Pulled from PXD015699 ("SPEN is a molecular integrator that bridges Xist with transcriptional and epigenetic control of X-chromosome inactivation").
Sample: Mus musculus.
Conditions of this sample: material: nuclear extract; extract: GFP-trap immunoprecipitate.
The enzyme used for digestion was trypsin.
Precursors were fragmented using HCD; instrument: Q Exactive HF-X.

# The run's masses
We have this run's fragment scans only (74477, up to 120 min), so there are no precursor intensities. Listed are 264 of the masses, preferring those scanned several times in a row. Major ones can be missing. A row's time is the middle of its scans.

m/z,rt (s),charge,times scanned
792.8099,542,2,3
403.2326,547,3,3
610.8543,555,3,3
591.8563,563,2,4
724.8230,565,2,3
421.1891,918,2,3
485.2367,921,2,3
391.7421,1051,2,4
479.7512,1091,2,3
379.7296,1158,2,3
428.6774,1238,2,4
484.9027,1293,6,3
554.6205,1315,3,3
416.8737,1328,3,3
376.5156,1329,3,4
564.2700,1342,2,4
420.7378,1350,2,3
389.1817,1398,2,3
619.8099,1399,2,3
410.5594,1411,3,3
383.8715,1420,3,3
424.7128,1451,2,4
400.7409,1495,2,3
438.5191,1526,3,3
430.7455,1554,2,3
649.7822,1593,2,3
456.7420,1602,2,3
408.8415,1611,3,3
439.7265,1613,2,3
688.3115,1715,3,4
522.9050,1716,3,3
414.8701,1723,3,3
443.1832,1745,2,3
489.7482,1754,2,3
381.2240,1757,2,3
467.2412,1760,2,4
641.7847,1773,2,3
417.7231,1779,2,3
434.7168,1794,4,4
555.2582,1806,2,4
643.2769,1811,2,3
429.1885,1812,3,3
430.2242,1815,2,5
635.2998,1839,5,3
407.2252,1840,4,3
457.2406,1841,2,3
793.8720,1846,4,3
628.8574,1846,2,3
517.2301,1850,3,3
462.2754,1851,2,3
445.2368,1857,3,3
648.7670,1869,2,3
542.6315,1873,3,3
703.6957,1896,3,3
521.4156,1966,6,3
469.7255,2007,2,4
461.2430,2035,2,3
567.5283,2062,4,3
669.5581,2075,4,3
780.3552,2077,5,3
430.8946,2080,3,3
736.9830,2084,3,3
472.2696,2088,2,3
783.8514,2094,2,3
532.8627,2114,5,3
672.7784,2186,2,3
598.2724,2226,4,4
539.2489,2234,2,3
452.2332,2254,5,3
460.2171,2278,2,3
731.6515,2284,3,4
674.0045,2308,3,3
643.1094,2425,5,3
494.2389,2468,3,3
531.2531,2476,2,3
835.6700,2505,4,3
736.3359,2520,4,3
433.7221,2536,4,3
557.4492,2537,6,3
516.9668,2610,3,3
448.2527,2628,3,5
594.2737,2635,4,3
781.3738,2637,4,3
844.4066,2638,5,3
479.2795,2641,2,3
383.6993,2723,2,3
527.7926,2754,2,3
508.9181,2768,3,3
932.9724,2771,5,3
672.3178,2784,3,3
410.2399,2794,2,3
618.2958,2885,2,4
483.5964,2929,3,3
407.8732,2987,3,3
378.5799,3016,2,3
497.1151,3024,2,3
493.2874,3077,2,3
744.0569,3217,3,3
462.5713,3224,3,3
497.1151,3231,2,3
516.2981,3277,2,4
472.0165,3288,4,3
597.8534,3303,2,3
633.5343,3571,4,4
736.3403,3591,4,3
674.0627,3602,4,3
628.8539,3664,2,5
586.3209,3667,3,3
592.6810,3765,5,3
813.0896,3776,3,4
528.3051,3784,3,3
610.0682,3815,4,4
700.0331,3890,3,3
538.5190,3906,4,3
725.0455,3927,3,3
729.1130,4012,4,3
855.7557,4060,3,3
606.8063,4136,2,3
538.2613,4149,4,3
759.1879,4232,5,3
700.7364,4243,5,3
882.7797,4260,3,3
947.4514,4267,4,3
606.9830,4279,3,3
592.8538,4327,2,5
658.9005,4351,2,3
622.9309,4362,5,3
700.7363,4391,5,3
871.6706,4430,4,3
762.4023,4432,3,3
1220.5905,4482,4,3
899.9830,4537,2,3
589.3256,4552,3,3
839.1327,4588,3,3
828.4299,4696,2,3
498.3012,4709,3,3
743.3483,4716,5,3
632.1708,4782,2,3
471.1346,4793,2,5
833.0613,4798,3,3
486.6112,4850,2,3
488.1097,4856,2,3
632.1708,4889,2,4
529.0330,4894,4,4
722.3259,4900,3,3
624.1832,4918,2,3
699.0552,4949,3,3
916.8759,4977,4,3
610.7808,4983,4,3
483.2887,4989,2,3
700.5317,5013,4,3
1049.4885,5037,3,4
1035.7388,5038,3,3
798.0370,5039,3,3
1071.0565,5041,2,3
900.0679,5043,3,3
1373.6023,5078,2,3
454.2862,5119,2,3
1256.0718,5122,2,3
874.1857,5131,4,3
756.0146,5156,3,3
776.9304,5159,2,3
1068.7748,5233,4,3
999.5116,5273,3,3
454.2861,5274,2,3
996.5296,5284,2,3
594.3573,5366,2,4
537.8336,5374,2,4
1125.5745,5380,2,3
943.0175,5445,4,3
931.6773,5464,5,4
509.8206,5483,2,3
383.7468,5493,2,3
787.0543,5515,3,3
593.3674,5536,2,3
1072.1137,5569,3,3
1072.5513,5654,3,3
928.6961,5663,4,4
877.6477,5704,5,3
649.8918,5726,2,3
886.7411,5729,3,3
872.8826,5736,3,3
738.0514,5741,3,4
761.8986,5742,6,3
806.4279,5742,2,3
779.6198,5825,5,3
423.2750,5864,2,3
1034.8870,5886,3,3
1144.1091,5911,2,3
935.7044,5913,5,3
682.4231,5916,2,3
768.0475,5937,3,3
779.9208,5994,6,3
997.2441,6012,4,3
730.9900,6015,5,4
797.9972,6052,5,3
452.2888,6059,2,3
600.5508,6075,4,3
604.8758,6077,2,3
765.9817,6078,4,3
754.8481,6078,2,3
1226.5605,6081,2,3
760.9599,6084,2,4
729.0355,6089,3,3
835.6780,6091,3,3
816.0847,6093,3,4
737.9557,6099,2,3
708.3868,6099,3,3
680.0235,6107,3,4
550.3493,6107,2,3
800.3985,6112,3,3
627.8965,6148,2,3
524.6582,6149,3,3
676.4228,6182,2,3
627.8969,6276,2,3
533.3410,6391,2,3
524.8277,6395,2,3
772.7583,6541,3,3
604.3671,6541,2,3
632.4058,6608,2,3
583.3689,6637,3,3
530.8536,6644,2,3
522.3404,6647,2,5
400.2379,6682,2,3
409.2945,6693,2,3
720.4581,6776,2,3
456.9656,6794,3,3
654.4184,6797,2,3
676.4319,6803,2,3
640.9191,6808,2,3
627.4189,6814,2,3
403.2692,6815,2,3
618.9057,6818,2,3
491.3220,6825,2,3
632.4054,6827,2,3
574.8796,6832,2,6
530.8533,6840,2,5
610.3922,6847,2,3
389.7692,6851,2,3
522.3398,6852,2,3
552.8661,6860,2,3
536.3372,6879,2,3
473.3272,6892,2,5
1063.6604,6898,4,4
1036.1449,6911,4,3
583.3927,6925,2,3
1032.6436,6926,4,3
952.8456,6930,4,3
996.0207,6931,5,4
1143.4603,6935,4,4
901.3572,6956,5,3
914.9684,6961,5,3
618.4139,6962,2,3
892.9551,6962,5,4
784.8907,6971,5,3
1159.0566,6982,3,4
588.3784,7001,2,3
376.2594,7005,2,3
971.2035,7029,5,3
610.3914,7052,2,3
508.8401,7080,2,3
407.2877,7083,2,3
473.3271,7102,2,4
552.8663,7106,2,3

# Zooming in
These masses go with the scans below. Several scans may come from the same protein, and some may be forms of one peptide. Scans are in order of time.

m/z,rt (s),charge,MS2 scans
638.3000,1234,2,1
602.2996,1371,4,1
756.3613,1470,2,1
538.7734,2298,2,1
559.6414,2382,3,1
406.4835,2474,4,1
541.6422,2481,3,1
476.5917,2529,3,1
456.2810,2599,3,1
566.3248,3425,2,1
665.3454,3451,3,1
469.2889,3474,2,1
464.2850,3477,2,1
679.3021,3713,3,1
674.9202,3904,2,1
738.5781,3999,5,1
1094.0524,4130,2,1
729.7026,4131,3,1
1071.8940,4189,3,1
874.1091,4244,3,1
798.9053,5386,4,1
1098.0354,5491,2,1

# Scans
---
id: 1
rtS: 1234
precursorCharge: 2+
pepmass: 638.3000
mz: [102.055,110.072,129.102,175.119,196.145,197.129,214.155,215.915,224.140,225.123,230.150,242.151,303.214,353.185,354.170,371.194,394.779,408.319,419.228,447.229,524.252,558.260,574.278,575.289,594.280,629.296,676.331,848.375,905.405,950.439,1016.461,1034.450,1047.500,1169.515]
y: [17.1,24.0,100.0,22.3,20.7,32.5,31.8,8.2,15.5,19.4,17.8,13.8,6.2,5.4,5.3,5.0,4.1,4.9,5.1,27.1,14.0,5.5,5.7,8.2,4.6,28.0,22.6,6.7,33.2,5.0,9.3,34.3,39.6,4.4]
Rank 1: QLEGGDTQGTNR (0.99)
Annotated peaks: 102.055 [imm E], 175.119 [y1+], 214.155 [a2+], 224.140 [b2-H2O+], 225.123 [b2-NH3+], 242.151 [b2+], 353.185 [b3-H2O+], 354.170 [b3-NH3+], 371.194 [b3+], 447.229 [y4+], 558.260 [y5-NH3+], 574.278 [y11++], 575.289 [y5+], 629.296 [precursor-H2O++], 676.331 [y6+], 848.375 [y8+], 905.405 [y9+], 1034.450 [y10+]

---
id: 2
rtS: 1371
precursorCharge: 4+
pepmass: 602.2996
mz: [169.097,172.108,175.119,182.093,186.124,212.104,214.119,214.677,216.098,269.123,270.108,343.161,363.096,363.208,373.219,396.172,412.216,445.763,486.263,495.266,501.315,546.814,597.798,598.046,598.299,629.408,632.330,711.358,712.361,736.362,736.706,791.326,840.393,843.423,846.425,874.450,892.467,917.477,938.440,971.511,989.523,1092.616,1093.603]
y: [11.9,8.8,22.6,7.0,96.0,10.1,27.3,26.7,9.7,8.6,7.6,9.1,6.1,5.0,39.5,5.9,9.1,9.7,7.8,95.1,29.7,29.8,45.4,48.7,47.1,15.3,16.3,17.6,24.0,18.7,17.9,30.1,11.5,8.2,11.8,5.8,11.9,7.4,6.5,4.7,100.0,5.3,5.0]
Rank 1: QASQTRGQQSAEEDNFKKPTR (0.90)
Annotated peaks: 172.108 [a2+], 175.119 [y1+], 182.093 [b2-H2O+], 269.123 [b3-H2O+], 270.108 [b3-NH3+], 373.219 [y3+], 445.763 [y7++], 501.315 [y4+], 597.798 [precursor-H2O++++], 598.046 [precursor-NH3++++], 598.299 [precursor-NH3++++ M+1], 629.408 [y5+], 711.358 [y12++], 736.362 [y19+++], 840.393 [b8-NH3+]

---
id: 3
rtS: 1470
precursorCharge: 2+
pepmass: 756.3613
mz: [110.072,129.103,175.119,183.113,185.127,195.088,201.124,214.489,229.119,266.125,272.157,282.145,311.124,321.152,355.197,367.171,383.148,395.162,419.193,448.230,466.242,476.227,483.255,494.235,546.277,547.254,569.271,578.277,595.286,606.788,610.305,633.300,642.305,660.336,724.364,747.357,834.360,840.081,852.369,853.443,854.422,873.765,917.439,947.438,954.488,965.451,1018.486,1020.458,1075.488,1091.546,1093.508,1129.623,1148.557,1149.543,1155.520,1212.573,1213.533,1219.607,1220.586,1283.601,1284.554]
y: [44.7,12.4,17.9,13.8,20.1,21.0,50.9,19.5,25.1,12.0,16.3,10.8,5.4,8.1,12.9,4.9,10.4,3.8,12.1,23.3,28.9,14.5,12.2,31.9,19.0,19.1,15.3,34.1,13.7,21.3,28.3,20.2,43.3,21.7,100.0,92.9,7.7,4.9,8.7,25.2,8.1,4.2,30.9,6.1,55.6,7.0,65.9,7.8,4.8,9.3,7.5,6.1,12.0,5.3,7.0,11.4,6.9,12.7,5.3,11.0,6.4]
Rank 1: EVAGHTEQLQM[Oxidation]SR[Label:13C(6)15N(4)] (0.99)
Annotated peaks: 110.072 [imm H], 185.127 [y1+], 195.088 [internal GH], 201.124 [a2+], 229.119 [b2+], 266.125 [internal AGH], 272.157 [y2+], 282.145 [b3-H2O+], 355.197 [y3-CH4SO+], 367.171 [internal AGHT], 419.193 [y3+], 466.242 [a5+], 476.227 [b5-H2O+], 483.255 [y4-CH4SO+], 494.235 [b5+], 546.277 [y9-CH4SO++], 547.254 [y4+], 569.271 [y9-H2O++], 578.277 [y9++], 595.286 [b6+], 606.788 [y10++], 610.305 [y11-CH4SO++], 633.300 [y11-H2O++], 642.305 [y11++], 660.336 [y5+], 724.364 [precursor-CH4SO++], 747.357 [precursor-H2O++], 853.443 [y7-CH4SO+], 917.439 [y7+], 954.488 [y8-CH4SO+], 1018.486 [y8+], 1091.546 [y9-CH4SO+], 1212.573 [y10+], 1219.607 [y11-CH4SO+], 1283.601 [y11+]

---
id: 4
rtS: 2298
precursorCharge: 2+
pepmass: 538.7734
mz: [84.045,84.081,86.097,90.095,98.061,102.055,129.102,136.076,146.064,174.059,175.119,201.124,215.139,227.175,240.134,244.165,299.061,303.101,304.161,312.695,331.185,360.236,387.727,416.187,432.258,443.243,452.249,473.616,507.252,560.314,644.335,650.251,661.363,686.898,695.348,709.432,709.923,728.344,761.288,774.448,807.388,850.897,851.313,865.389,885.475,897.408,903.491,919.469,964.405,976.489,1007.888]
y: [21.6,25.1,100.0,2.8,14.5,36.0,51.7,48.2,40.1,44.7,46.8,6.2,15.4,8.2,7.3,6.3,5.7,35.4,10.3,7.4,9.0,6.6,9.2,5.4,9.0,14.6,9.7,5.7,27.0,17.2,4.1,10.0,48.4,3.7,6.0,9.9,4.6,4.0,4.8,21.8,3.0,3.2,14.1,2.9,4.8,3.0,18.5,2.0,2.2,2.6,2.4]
Rank 1: [Acetyl]-MELTQKER (0.99)
Annotated peaks: 84.045 [imm E-H2O], 84.081 [imm K-NH3], 86.097 [imm L/I], 102.055 [imm E], 146.064 [a1+], 174.059 [b1+], 175.119 [y1+], 215.139 [internal LT], 303.101 [b2+], 304.161 [y2+], 331.185 [y5++], 387.727 [y6++], 416.187 [b3+], 432.258 [y3+], 443.243 [y7-H2O++], 452.249 [y7++], 560.314 [y4+], 644.335 [y5-NH3+], 661.363 [y5+], 774.448 [y6+], 885.475 [y7-H2O+], 903.491 [y7+]

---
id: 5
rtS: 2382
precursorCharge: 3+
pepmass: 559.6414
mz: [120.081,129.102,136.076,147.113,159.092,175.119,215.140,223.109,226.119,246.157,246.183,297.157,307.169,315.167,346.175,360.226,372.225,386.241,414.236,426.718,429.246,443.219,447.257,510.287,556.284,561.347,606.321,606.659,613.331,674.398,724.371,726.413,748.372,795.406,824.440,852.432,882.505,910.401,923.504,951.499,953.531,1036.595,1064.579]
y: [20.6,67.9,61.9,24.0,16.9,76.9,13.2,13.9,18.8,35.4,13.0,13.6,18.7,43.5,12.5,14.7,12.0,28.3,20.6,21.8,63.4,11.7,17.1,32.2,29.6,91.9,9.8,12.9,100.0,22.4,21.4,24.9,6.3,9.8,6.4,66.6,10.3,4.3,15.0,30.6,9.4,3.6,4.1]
Rank 1: RGAPSSPAAGVLPSPQGK (0.90)
Annotated peaks: 129.102 [y1-H2O+], 147.113 [y1+], 226.119 [internal PQ], 297.157 [internal PAAG], 307.169 [y6++], 315.167 [y3-NH3+], 426.718 [b10++], 429.246 [y4+], 556.284 [b6+], 613.331 [y6+], 724.371 [b8+], 726.413 [y7+], 795.406 [b9+], 824.440 [a10+], 852.432 [b10+], 882.505 [y9+], 923.504 [a11+], 951.499 [b11+], 953.531 [y10+], 1036.595 [a12+], 1064.579 [b12+]

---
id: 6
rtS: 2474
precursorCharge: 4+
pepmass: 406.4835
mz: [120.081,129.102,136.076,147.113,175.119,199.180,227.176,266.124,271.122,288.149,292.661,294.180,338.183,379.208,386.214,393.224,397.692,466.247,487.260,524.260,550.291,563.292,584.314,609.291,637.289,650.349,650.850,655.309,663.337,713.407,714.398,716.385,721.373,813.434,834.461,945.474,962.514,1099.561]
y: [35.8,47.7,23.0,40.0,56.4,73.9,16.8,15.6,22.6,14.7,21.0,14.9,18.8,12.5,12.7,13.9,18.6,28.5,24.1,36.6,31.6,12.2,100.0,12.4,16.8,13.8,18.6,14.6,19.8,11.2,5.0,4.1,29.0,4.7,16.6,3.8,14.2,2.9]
Rank 1: ILPSIHQLHPTNPR (0.99)
Annotated peaks: 175.119 [y1+], 199.180 [a2+], 227.176 [b2+], 266.124 [internal HQ], 292.661 [y5++], 338.183 [internal SIH], 379.208 [internal IHQ], 386.214 [y3+], 466.247 [y12+++], 487.260 [y4+], 550.291 [y9++], 563.292 [internal PSIHQ], 584.314 [y5+], 650.349 [y11++], 650.850 [y11++ M+1], 716.385 [b13-NH3++], 721.373 [y6+], 834.461 [y7+], 962.514 [y8+]

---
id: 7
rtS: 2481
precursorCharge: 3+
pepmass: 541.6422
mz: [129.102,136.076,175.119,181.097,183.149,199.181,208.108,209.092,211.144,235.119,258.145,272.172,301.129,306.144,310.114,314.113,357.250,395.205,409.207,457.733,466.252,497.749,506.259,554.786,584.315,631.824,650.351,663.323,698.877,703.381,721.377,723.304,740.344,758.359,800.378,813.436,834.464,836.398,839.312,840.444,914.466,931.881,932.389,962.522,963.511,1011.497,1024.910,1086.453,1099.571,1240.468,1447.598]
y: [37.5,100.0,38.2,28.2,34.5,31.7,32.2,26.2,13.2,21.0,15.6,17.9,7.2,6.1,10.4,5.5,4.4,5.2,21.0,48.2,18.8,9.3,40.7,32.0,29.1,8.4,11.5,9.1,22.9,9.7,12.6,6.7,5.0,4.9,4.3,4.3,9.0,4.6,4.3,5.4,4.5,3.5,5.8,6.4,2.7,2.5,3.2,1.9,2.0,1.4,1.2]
The same neutral mass as scan 6, at another charge and at about the same time. Shared peaks include scan 6's y1+, y5+, y6+, y7+, y8+, y11++ and y12+++.
Rank 1: ILPSIHQLHPTNPR (0.99)
Annotated peaks: 175.119 [y1+], 199.181 [a2+], 272.172 [y2+], 466.252 [y12+++], 584.315 [y5+], 650.351 [y11++], 698.877 [y12++], 721.377 [y6+], 834.464 [y7+], 962.522 [y8+], 1099.571 [y9+]

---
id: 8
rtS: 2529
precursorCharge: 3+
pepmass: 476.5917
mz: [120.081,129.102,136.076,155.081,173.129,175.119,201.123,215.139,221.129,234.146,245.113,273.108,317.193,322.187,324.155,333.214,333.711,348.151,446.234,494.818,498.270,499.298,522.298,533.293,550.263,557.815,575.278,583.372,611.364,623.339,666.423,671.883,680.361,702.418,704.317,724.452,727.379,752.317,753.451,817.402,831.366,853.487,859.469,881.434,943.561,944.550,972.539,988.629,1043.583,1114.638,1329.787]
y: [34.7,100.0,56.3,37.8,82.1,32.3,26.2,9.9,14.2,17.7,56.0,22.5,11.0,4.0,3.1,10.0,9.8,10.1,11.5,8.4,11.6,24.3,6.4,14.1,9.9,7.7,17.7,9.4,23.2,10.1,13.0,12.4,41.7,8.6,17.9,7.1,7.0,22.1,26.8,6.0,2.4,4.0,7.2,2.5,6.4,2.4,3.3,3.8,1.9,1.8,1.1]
Rank 1: GRVQGLLEEEAAR (0.99)
Annotated peaks: 175.119 [y1+], 221.129 [b4++], 317.193 [y3+], 446.234 [y4+], 498.270 [b5+], 575.278 [y5+], 611.364 [b6+], 704.317 [y6+], 724.452 [b7+], 817.402 [y7+], 853.487 [b8+]

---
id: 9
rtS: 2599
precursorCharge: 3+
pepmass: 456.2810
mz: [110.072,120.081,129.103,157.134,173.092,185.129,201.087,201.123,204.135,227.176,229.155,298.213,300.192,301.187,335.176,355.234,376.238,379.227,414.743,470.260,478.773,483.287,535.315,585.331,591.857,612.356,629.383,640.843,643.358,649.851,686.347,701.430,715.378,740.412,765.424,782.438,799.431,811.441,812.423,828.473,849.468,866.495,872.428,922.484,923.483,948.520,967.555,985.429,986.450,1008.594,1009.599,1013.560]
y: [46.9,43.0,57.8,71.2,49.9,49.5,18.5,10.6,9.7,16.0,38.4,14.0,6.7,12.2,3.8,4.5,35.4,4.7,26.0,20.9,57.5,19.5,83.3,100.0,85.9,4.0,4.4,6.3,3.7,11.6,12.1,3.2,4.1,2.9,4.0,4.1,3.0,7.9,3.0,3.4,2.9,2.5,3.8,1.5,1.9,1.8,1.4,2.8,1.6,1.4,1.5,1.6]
Rank 1: ALLLQAQAGAVRR (0.99)
Annotated peaks: 157.134 [a2+], 185.129 [b2+], 227.176 [internal LL], 298.213 [b3+], 355.234 [internal LLQ], 379.227 [y7++], 414.743 [y8++], 470.260 [y9-NH3++], 478.773 [y9++], 535.315 [y10++], 591.857 [y11++], 612.356 [y6-NH3+], 629.383 [y6+], 740.412 [y7-NH3+], 828.473 [y8+]

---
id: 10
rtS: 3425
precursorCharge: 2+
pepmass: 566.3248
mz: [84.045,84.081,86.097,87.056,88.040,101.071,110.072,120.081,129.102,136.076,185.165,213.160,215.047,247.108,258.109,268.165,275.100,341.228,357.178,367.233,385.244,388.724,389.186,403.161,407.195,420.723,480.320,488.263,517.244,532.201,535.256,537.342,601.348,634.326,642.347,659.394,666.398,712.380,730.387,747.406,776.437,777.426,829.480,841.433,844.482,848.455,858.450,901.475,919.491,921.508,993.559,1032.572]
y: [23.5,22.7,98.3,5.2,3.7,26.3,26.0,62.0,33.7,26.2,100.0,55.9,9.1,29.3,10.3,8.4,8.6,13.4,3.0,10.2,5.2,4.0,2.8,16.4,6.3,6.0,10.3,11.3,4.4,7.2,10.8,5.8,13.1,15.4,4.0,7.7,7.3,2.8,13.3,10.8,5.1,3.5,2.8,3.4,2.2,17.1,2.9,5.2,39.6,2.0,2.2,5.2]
Rank 1: VLATLVQEMK (0.99)
Annotated peaks: 84.045 [imm E-H2O], 84.081 [imm K-NH3], 86.097 [imm L/I], 101.071 [imm Q], 129.102 [y1-H2O+], 185.165 [a2+], 213.160 [b2+], 258.109 [internal QE], 357.178 [internal VQE], 367.233 [b4-H2O+], 385.244 [b4+], 389.186 [y3-H2O+], 407.195 [y3+], 480.320 [b5-H2O+], 517.244 [y4-H2O+], 535.256 [y4+], 634.326 [y5+], 747.406 [y6+], 848.455 [y7+], 901.475 [y8-H2O+], 919.491 [y8+], 1032.572 [y9+]

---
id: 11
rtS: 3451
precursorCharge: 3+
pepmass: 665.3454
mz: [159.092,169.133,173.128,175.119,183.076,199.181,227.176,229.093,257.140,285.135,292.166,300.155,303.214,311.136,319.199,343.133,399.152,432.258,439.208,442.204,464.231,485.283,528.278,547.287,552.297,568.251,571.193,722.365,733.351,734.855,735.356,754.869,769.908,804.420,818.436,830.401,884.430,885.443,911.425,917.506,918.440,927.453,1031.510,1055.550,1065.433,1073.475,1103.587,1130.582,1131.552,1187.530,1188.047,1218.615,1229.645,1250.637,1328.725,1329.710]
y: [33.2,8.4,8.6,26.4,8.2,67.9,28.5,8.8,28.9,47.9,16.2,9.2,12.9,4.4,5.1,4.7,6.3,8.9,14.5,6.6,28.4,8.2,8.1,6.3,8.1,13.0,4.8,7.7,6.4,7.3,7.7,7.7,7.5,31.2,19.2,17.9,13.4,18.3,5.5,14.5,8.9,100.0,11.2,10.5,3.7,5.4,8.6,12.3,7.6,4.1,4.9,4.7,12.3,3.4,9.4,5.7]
Rank 1: LLEGLSYYKPPSPSSAER (0.90)
Annotated peaks: 175.119 [y1+], 199.181 [a2+], 227.176 [b2+], 300.155 [internal LEG], 464.231 [y9++], 528.278 [y10++], 733.351 [y7+], 734.855 [y13++], 735.356 [y13++ M+1], 830.401 [y8+], 884.430 [y16++], 927.453 [y9+], 1055.550 [y10+], 1218.615 [y11+]

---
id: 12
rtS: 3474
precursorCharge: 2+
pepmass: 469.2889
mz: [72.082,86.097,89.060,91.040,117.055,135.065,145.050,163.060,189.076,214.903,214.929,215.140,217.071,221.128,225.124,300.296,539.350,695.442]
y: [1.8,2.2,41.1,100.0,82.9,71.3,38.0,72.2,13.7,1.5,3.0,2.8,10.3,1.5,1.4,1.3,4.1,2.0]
Rank 1: ELGVGLALR[Label:13C(6)15N(4)] (0.60) / something unlisted (0.40)
Annotated peaks: 72.082 [imm V], 86.097 [imm L/I], 215.140 [a2+], 225.124 [b2-H2O+], 539.350 [y5+], 695.442 [y7+]

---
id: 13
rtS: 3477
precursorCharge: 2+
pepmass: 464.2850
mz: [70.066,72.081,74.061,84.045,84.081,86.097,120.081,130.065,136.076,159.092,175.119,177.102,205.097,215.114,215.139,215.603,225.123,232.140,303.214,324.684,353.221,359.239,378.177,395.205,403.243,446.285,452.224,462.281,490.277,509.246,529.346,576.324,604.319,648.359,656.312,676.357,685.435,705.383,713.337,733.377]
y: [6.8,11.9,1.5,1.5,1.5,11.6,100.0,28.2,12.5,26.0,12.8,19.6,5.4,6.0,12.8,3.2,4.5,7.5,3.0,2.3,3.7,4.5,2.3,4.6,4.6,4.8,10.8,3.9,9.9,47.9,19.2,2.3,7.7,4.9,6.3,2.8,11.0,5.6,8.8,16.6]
Rank 1: ELGVGLALR (0.95)
Annotated peaks: 72.081 [imm V], 84.045 [imm E-H2O], 86.097 [imm L/I], 175.119 [y1+], 215.139 [a2+], 225.123 [b2-H2O+], 359.239 [y3+], 529.346 [y5+], 685.435 [y7+]
Further peaks fit a co-eluting peptide: RVFSWGFGGYGR, charge 3, m/z 463.57; its peaks: 232.140 [y2+], 395.205 [y3+], 403.243 [b3+], 452.224 [y4+], 490.277 [b4+], 509.246 [y5+], 656.312 [y6+], 676.357 [b5+], 713.337 [y7+], 733.377 [b6+]

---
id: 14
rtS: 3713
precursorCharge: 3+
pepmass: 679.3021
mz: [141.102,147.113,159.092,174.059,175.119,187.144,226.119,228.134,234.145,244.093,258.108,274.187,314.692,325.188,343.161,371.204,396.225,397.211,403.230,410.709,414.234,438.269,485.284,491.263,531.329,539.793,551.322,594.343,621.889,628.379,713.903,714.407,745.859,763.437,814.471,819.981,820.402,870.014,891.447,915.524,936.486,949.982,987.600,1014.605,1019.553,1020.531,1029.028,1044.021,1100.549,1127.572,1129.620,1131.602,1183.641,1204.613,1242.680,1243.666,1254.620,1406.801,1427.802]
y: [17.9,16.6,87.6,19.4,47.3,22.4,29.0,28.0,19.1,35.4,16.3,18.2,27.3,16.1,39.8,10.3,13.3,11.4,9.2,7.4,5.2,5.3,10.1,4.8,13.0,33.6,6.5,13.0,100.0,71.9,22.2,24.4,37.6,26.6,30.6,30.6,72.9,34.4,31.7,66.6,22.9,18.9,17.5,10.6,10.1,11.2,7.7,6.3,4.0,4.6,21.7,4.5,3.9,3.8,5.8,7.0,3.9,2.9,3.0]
Rank 1: [Acetyl]-MDQEGGGDGQKAPSFQWR (0.90)
Annotated peaks: 159.092 [imm W], 174.059 [b1+], 175.119 [y1+], 244.093 [internal EGG], 410.709 [y6++], 745.859 [y14++], 820.402 [y6+], 891.447 [y7+], 1019.553 [y8+], 1204.613 [y10+]

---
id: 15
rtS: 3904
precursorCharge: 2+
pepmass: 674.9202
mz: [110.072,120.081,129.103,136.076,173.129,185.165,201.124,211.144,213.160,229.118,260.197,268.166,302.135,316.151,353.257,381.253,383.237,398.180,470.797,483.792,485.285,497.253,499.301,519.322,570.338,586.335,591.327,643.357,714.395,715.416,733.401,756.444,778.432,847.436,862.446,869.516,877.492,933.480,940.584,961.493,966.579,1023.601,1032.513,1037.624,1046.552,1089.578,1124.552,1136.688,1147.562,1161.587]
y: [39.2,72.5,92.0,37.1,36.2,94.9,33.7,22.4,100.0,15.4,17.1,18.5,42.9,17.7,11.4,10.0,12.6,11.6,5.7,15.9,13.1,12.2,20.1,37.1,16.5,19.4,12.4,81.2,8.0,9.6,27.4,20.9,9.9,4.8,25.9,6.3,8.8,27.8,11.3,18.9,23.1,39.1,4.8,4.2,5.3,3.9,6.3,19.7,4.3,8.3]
Rank 1: VLLGPLLPYHVK (0.99)
Annotated peaks: 110.072 [imm H], 129.103 [y1-H2O+], 136.076 [imm Y], 185.165 [a2+], 211.144 [internal PL], 213.160 [b2+], 268.166 [internal LGP], 381.253 [internal LLGP], 383.237 [y3+], 483.792 [y8++], 497.253 [internal PYHV], 643.357 [y5+], 756.444 [y6+], 869.516 [y7+], 966.579 [y8+], 1023.601 [y9+], 1136.688 [y10+]

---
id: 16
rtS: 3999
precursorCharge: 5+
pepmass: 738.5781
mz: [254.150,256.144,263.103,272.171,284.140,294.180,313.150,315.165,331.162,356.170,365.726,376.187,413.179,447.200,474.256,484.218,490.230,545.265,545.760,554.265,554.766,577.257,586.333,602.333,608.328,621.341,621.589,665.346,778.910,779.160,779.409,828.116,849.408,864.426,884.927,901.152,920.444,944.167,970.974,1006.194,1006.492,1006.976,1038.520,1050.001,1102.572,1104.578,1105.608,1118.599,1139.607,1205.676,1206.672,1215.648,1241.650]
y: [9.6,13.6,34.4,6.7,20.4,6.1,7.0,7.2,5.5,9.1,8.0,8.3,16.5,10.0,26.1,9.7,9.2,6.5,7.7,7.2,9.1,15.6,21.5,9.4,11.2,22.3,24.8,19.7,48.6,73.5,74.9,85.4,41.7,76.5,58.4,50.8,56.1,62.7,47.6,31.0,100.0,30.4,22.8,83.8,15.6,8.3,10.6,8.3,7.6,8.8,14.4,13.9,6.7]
Rank 1: FDLNSPWEAFPAYRQPPESLKLEAGDKKPETK (0.90)
Annotated peaks: 263.103 [b2+], 365.726 [y6++], 376.187 [b3+], 474.256 [y4+], 490.230 [b4+], 577.257 [b5+], 608.328 [y11++], 828.116 [y22+++], 1102.572 [y10+], 1215.648 [y11+]

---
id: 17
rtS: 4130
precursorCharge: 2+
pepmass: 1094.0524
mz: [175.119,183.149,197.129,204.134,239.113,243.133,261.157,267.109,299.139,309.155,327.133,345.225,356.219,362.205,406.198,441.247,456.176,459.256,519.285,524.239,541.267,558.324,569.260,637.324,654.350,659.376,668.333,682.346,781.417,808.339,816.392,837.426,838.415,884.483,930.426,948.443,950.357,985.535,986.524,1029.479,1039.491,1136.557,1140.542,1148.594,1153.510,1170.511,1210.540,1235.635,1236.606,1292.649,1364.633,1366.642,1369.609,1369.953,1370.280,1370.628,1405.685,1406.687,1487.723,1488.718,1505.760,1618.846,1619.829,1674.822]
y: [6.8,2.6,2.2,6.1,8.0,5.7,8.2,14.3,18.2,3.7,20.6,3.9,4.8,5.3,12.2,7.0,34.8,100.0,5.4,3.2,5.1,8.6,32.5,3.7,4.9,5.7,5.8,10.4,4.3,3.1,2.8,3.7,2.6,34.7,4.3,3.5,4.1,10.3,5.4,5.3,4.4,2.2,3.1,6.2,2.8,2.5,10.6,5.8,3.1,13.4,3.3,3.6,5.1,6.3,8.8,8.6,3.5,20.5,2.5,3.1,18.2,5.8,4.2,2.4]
Rank 1: YYELIVNGSYTPQTVPTGGK (0.99)
Annotated peaks: 197.129 [internal VP], 204.134 [y2+], 243.133 [internal EL], 261.157 [y3+], 299.139 [a2+], 327.133 [b2+], 356.219 [internal ELI], 362.205 [y4+], 406.198 [internal YEL], 441.247 [y5-H2O+], 456.176 [b3+], 459.256 [y5+], 519.285 [internal YELI], 541.267 [a4+], 558.324 [y6+], 569.260 [b4+], 654.350 [a5+], 659.376 [y7+], 682.346 [b5+], 781.417 [b6+], 884.483 [y9+], 985.535 [y10+], 1148.594 [y11+], 1235.635 [y12+], 1292.649 [y13+], 1406.687 [y14+], 1488.718 [y15-NH3+], 1505.760 [y15+], 1618.846 [y16+]

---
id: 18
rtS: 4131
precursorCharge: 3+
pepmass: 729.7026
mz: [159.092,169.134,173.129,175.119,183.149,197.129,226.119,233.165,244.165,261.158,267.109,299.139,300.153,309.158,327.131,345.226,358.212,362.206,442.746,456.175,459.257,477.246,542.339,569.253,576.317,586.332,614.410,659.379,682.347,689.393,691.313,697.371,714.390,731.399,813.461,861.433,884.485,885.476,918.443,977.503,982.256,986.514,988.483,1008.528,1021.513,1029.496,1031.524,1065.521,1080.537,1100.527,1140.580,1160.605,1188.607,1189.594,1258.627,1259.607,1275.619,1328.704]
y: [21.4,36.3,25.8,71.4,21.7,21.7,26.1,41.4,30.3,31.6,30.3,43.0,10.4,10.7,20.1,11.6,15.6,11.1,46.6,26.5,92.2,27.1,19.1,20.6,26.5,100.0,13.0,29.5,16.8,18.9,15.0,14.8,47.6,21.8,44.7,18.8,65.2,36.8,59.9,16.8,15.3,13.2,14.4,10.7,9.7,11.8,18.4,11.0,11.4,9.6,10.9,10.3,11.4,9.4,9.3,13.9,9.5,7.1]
Same neutral mass as scan 17, in a different charge state and at about the same time. The peaks in common include scan 17's b3+, b4+, b5+, y3+, y4+, y5+, y7+ and y9+.
Rank 1: YYELIVNGSYTPQTVPTGGK (0.90)
Annotated peaks: 261.158 [y3+], 299.139 [a2+], 327.131 [b2+], 362.206 [y4+], 442.746 [y9++], 456.175 [b3+], 459.257 [y5+], 569.253 [b4+], 659.379 [y7+], 682.347 [b5+], 884.485 [y9+], 1021.513 [b9-H2O+], 1275.619 [y13-NH3+]

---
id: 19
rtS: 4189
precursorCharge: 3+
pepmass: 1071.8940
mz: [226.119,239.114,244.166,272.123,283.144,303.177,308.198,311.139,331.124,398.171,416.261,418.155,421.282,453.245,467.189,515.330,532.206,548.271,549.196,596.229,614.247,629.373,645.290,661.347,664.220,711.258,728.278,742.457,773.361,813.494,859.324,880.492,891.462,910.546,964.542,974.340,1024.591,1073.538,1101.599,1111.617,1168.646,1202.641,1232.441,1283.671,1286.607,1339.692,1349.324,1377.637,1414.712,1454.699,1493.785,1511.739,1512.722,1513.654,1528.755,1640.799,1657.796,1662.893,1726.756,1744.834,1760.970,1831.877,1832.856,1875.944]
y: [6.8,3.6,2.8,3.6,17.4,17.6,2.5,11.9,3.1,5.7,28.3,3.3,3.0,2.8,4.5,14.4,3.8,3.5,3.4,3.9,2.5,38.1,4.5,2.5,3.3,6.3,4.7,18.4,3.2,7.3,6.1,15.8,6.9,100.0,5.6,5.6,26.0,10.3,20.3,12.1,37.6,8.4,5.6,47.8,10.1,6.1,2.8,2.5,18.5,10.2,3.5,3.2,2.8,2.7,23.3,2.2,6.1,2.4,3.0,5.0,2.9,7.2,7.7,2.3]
Rank 1: AAEMELQKQQEPAPPLLHTPLPFVSENAK (0.90)
Annotated peaks: 272.123 [b3+], 532.206 [b5+], 548.271 [y5+], 645.290 [b6+], 661.347 [y12-H2O++], 773.361 [b7+], 880.492 [y16++], 891.462 [y8+], 964.542 [y18++], 1101.599 [y10+], 1202.641 [y11+], 1286.607 [b11+], 1339.692 [y12+], 1454.699 [b13+], 1662.893 [y15+], 1744.834 [b16-NH3+]
Further peaks fit a co-eluting peptide: YFSSENMDGSNPALNVLQR, charge 2, m/z 1071.50; its peaks: 303.177 [y2+], 311.139 [b2+], 398.171 [b3+], 416.261 [y3+], 515.330 [y4+], 614.247 [b5+], 629.373 [y5+], 742.457 [y6+], 813.494 [y7+], 910.546 [y8+], 1024.591 [y9+], 1111.617 [y10+], 1168.646 [y11+], 1283.671 [y12+], 1414.712 [y13+], 1528.755 [y14+], 1657.796 [y15+]

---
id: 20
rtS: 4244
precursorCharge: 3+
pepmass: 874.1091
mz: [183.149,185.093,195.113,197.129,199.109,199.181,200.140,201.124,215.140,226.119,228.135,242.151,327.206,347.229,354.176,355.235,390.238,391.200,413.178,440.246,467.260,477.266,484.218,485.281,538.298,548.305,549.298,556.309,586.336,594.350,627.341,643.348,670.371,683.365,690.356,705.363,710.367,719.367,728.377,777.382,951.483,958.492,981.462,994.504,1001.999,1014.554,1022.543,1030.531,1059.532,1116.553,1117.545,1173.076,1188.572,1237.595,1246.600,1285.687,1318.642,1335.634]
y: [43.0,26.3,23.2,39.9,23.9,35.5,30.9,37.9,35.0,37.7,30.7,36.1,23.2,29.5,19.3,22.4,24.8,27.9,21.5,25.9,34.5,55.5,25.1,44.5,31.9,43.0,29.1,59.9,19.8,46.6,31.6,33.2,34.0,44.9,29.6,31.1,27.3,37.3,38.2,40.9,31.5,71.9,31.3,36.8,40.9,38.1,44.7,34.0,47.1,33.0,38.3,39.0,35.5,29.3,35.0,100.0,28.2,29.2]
Rank 1: KFDLNSPWEAFPAYRQPPESLK (0.99)
Annotated peaks: 347.229 [y3+], 391.200 [b3+], 484.218 [internal PWEA], 556.309 [y5-NH3+], 643.348 [y11++], 670.371 [y6+], 705.363 [b6+], 958.492 [y16++], 1001.999 [y17++], 1117.545 [b9+], 1173.076 [y20++], 1188.572 [b10+], 1237.595 [b21++], 1246.600 [y21++], 1285.687 [y11+], 1335.634 [b11+]

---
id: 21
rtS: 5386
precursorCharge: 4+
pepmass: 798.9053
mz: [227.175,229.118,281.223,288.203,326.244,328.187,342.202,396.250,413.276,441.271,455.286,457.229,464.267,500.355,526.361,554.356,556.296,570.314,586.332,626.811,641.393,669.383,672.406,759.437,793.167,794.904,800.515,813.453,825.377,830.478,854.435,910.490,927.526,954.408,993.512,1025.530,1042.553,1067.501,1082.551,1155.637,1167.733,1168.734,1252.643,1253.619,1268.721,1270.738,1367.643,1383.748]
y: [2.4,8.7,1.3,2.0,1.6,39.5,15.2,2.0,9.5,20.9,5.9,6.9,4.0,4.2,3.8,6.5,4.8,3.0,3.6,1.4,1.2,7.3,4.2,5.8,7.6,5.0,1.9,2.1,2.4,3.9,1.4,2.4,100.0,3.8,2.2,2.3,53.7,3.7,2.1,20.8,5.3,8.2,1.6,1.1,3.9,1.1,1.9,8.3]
Rank 1: QSTETAANVKDLVQNLLDGKIEAEDFTSR (0.90)
Annotated peaks: 626.811 [y11++], 825.377 [y7+], 854.435 [y15++], 954.408 [y8+], 1067.501 [y9+], 1252.643 [y22++], 1367.643 [y12+]

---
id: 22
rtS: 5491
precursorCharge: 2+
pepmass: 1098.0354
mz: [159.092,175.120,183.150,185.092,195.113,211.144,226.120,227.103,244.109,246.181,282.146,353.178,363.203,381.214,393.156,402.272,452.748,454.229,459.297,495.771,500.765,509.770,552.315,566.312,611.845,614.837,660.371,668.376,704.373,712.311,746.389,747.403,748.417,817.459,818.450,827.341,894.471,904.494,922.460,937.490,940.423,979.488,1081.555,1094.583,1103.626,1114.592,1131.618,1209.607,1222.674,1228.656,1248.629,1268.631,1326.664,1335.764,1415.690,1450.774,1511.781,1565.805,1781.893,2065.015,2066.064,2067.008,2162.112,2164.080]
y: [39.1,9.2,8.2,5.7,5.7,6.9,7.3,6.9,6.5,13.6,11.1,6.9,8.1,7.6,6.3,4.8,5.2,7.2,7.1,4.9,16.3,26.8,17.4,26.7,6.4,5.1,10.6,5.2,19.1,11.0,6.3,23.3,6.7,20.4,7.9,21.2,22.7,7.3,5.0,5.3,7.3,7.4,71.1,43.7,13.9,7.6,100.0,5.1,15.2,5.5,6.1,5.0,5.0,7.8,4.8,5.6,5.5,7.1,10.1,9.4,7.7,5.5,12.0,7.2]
Rank 1: EPADPATKGRVSSFSMPSSSR at M+1 (0.60) / something unlisted (0.40)
Annotated peaks: 175.120 [y1+], 227.103 [b2+], 1209.607 [b12+], 1781.893 [y17+], 2065.015 [y20+]

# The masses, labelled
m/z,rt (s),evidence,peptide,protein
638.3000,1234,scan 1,QLEGGDTQGTNR,Setd1a
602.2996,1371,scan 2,QASQTRGQQSAEEDNFKKPTR,Morf4l2
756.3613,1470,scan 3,EVAGHTEQLQM[Oxidation]SR[Label:13C(6)15N(4)],-
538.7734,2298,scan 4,[Acetyl]-MELTQKER,Haus5
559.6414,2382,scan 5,RGAPSSPAAGVLPSPQGK,Nup188
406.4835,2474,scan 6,ILPSIHQLHPTNPR,Haus5
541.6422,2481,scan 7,ILPSIHQLHPTNPR,Haus5
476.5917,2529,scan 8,GRVQGLLEEEAAR,Samd1
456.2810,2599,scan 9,ALLLQAQAGAVRR,Haus5
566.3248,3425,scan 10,VLATLVQEMK,Setd1a
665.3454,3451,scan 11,LLEGLSYYKPPSPSSAER,Nup188
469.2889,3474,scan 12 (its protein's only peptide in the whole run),ELGVGLALR[Label:13C(6)15N(4)] (uncertain),"Fabp5, if the peptide is right (rests on one peptide)"
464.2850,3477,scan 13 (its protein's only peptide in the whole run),ELGVGLALR,Fabp5 (rests on one peptide)
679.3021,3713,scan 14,[Acetyl]-MDQEGGGDGQKAPSFQWR,Setd1a
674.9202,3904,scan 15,VLLGPLLPYHVK,Haus5
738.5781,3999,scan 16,FDLNSPWEAFPAYRQPPESLKLEAGDKKPETK,Ndufs3
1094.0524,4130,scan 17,YYELIVNGSYTPQTVPTGGK,Setd1a
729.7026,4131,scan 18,YYELIVNGSYTPQTVPTGGK,Setd1a
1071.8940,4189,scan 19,AAEMELQKQQEPAPPLLHTPLPFVSENAK,Tgif2
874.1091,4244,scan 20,KFDLNSPWEAFPAYRQPPESLK,Ndufs3
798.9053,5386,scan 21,QSTETAANVKDLVQNLLDGKIEAEDFTSR,Taf4
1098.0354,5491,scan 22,EPADPATKGRVSSFSMPSSSR at M+1 (uncertain),"Itpr3, if the peptide is right"

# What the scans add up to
- Scans 1, 10, 14, 17 and 18: 4 peptides of Histone-lysine N-methyltransferase SETD1A (Setd1a, E9PYH6). These scans cover residues 1-18, 179-198, 809-818 and 1529-1540 of its 1716 residues.
- Scans 4, 6, 7, 9 and 15: 4 peptides of HAUS augmin-like complex subunit 5 (Haus5, Q9D786). These scans cover residues 1-8, 126-138, 457-468 and 476-489 of its 619 residues.
- Scans 5 and 11: 2 peptides of Nucleoporin NUP188 (Nup188, Q6ZQH8). These scans cover residues 43-60 and 1714-1731 of its 1759 residues.
- Scans 16 and 20: 2 peptides of NADH dehydrogenase [ubiquinone] iron-sulfur protein 3, mitochondrial (Ndufs3, Q9DCT2). These scans cover residues 231-263 of its 263 residues.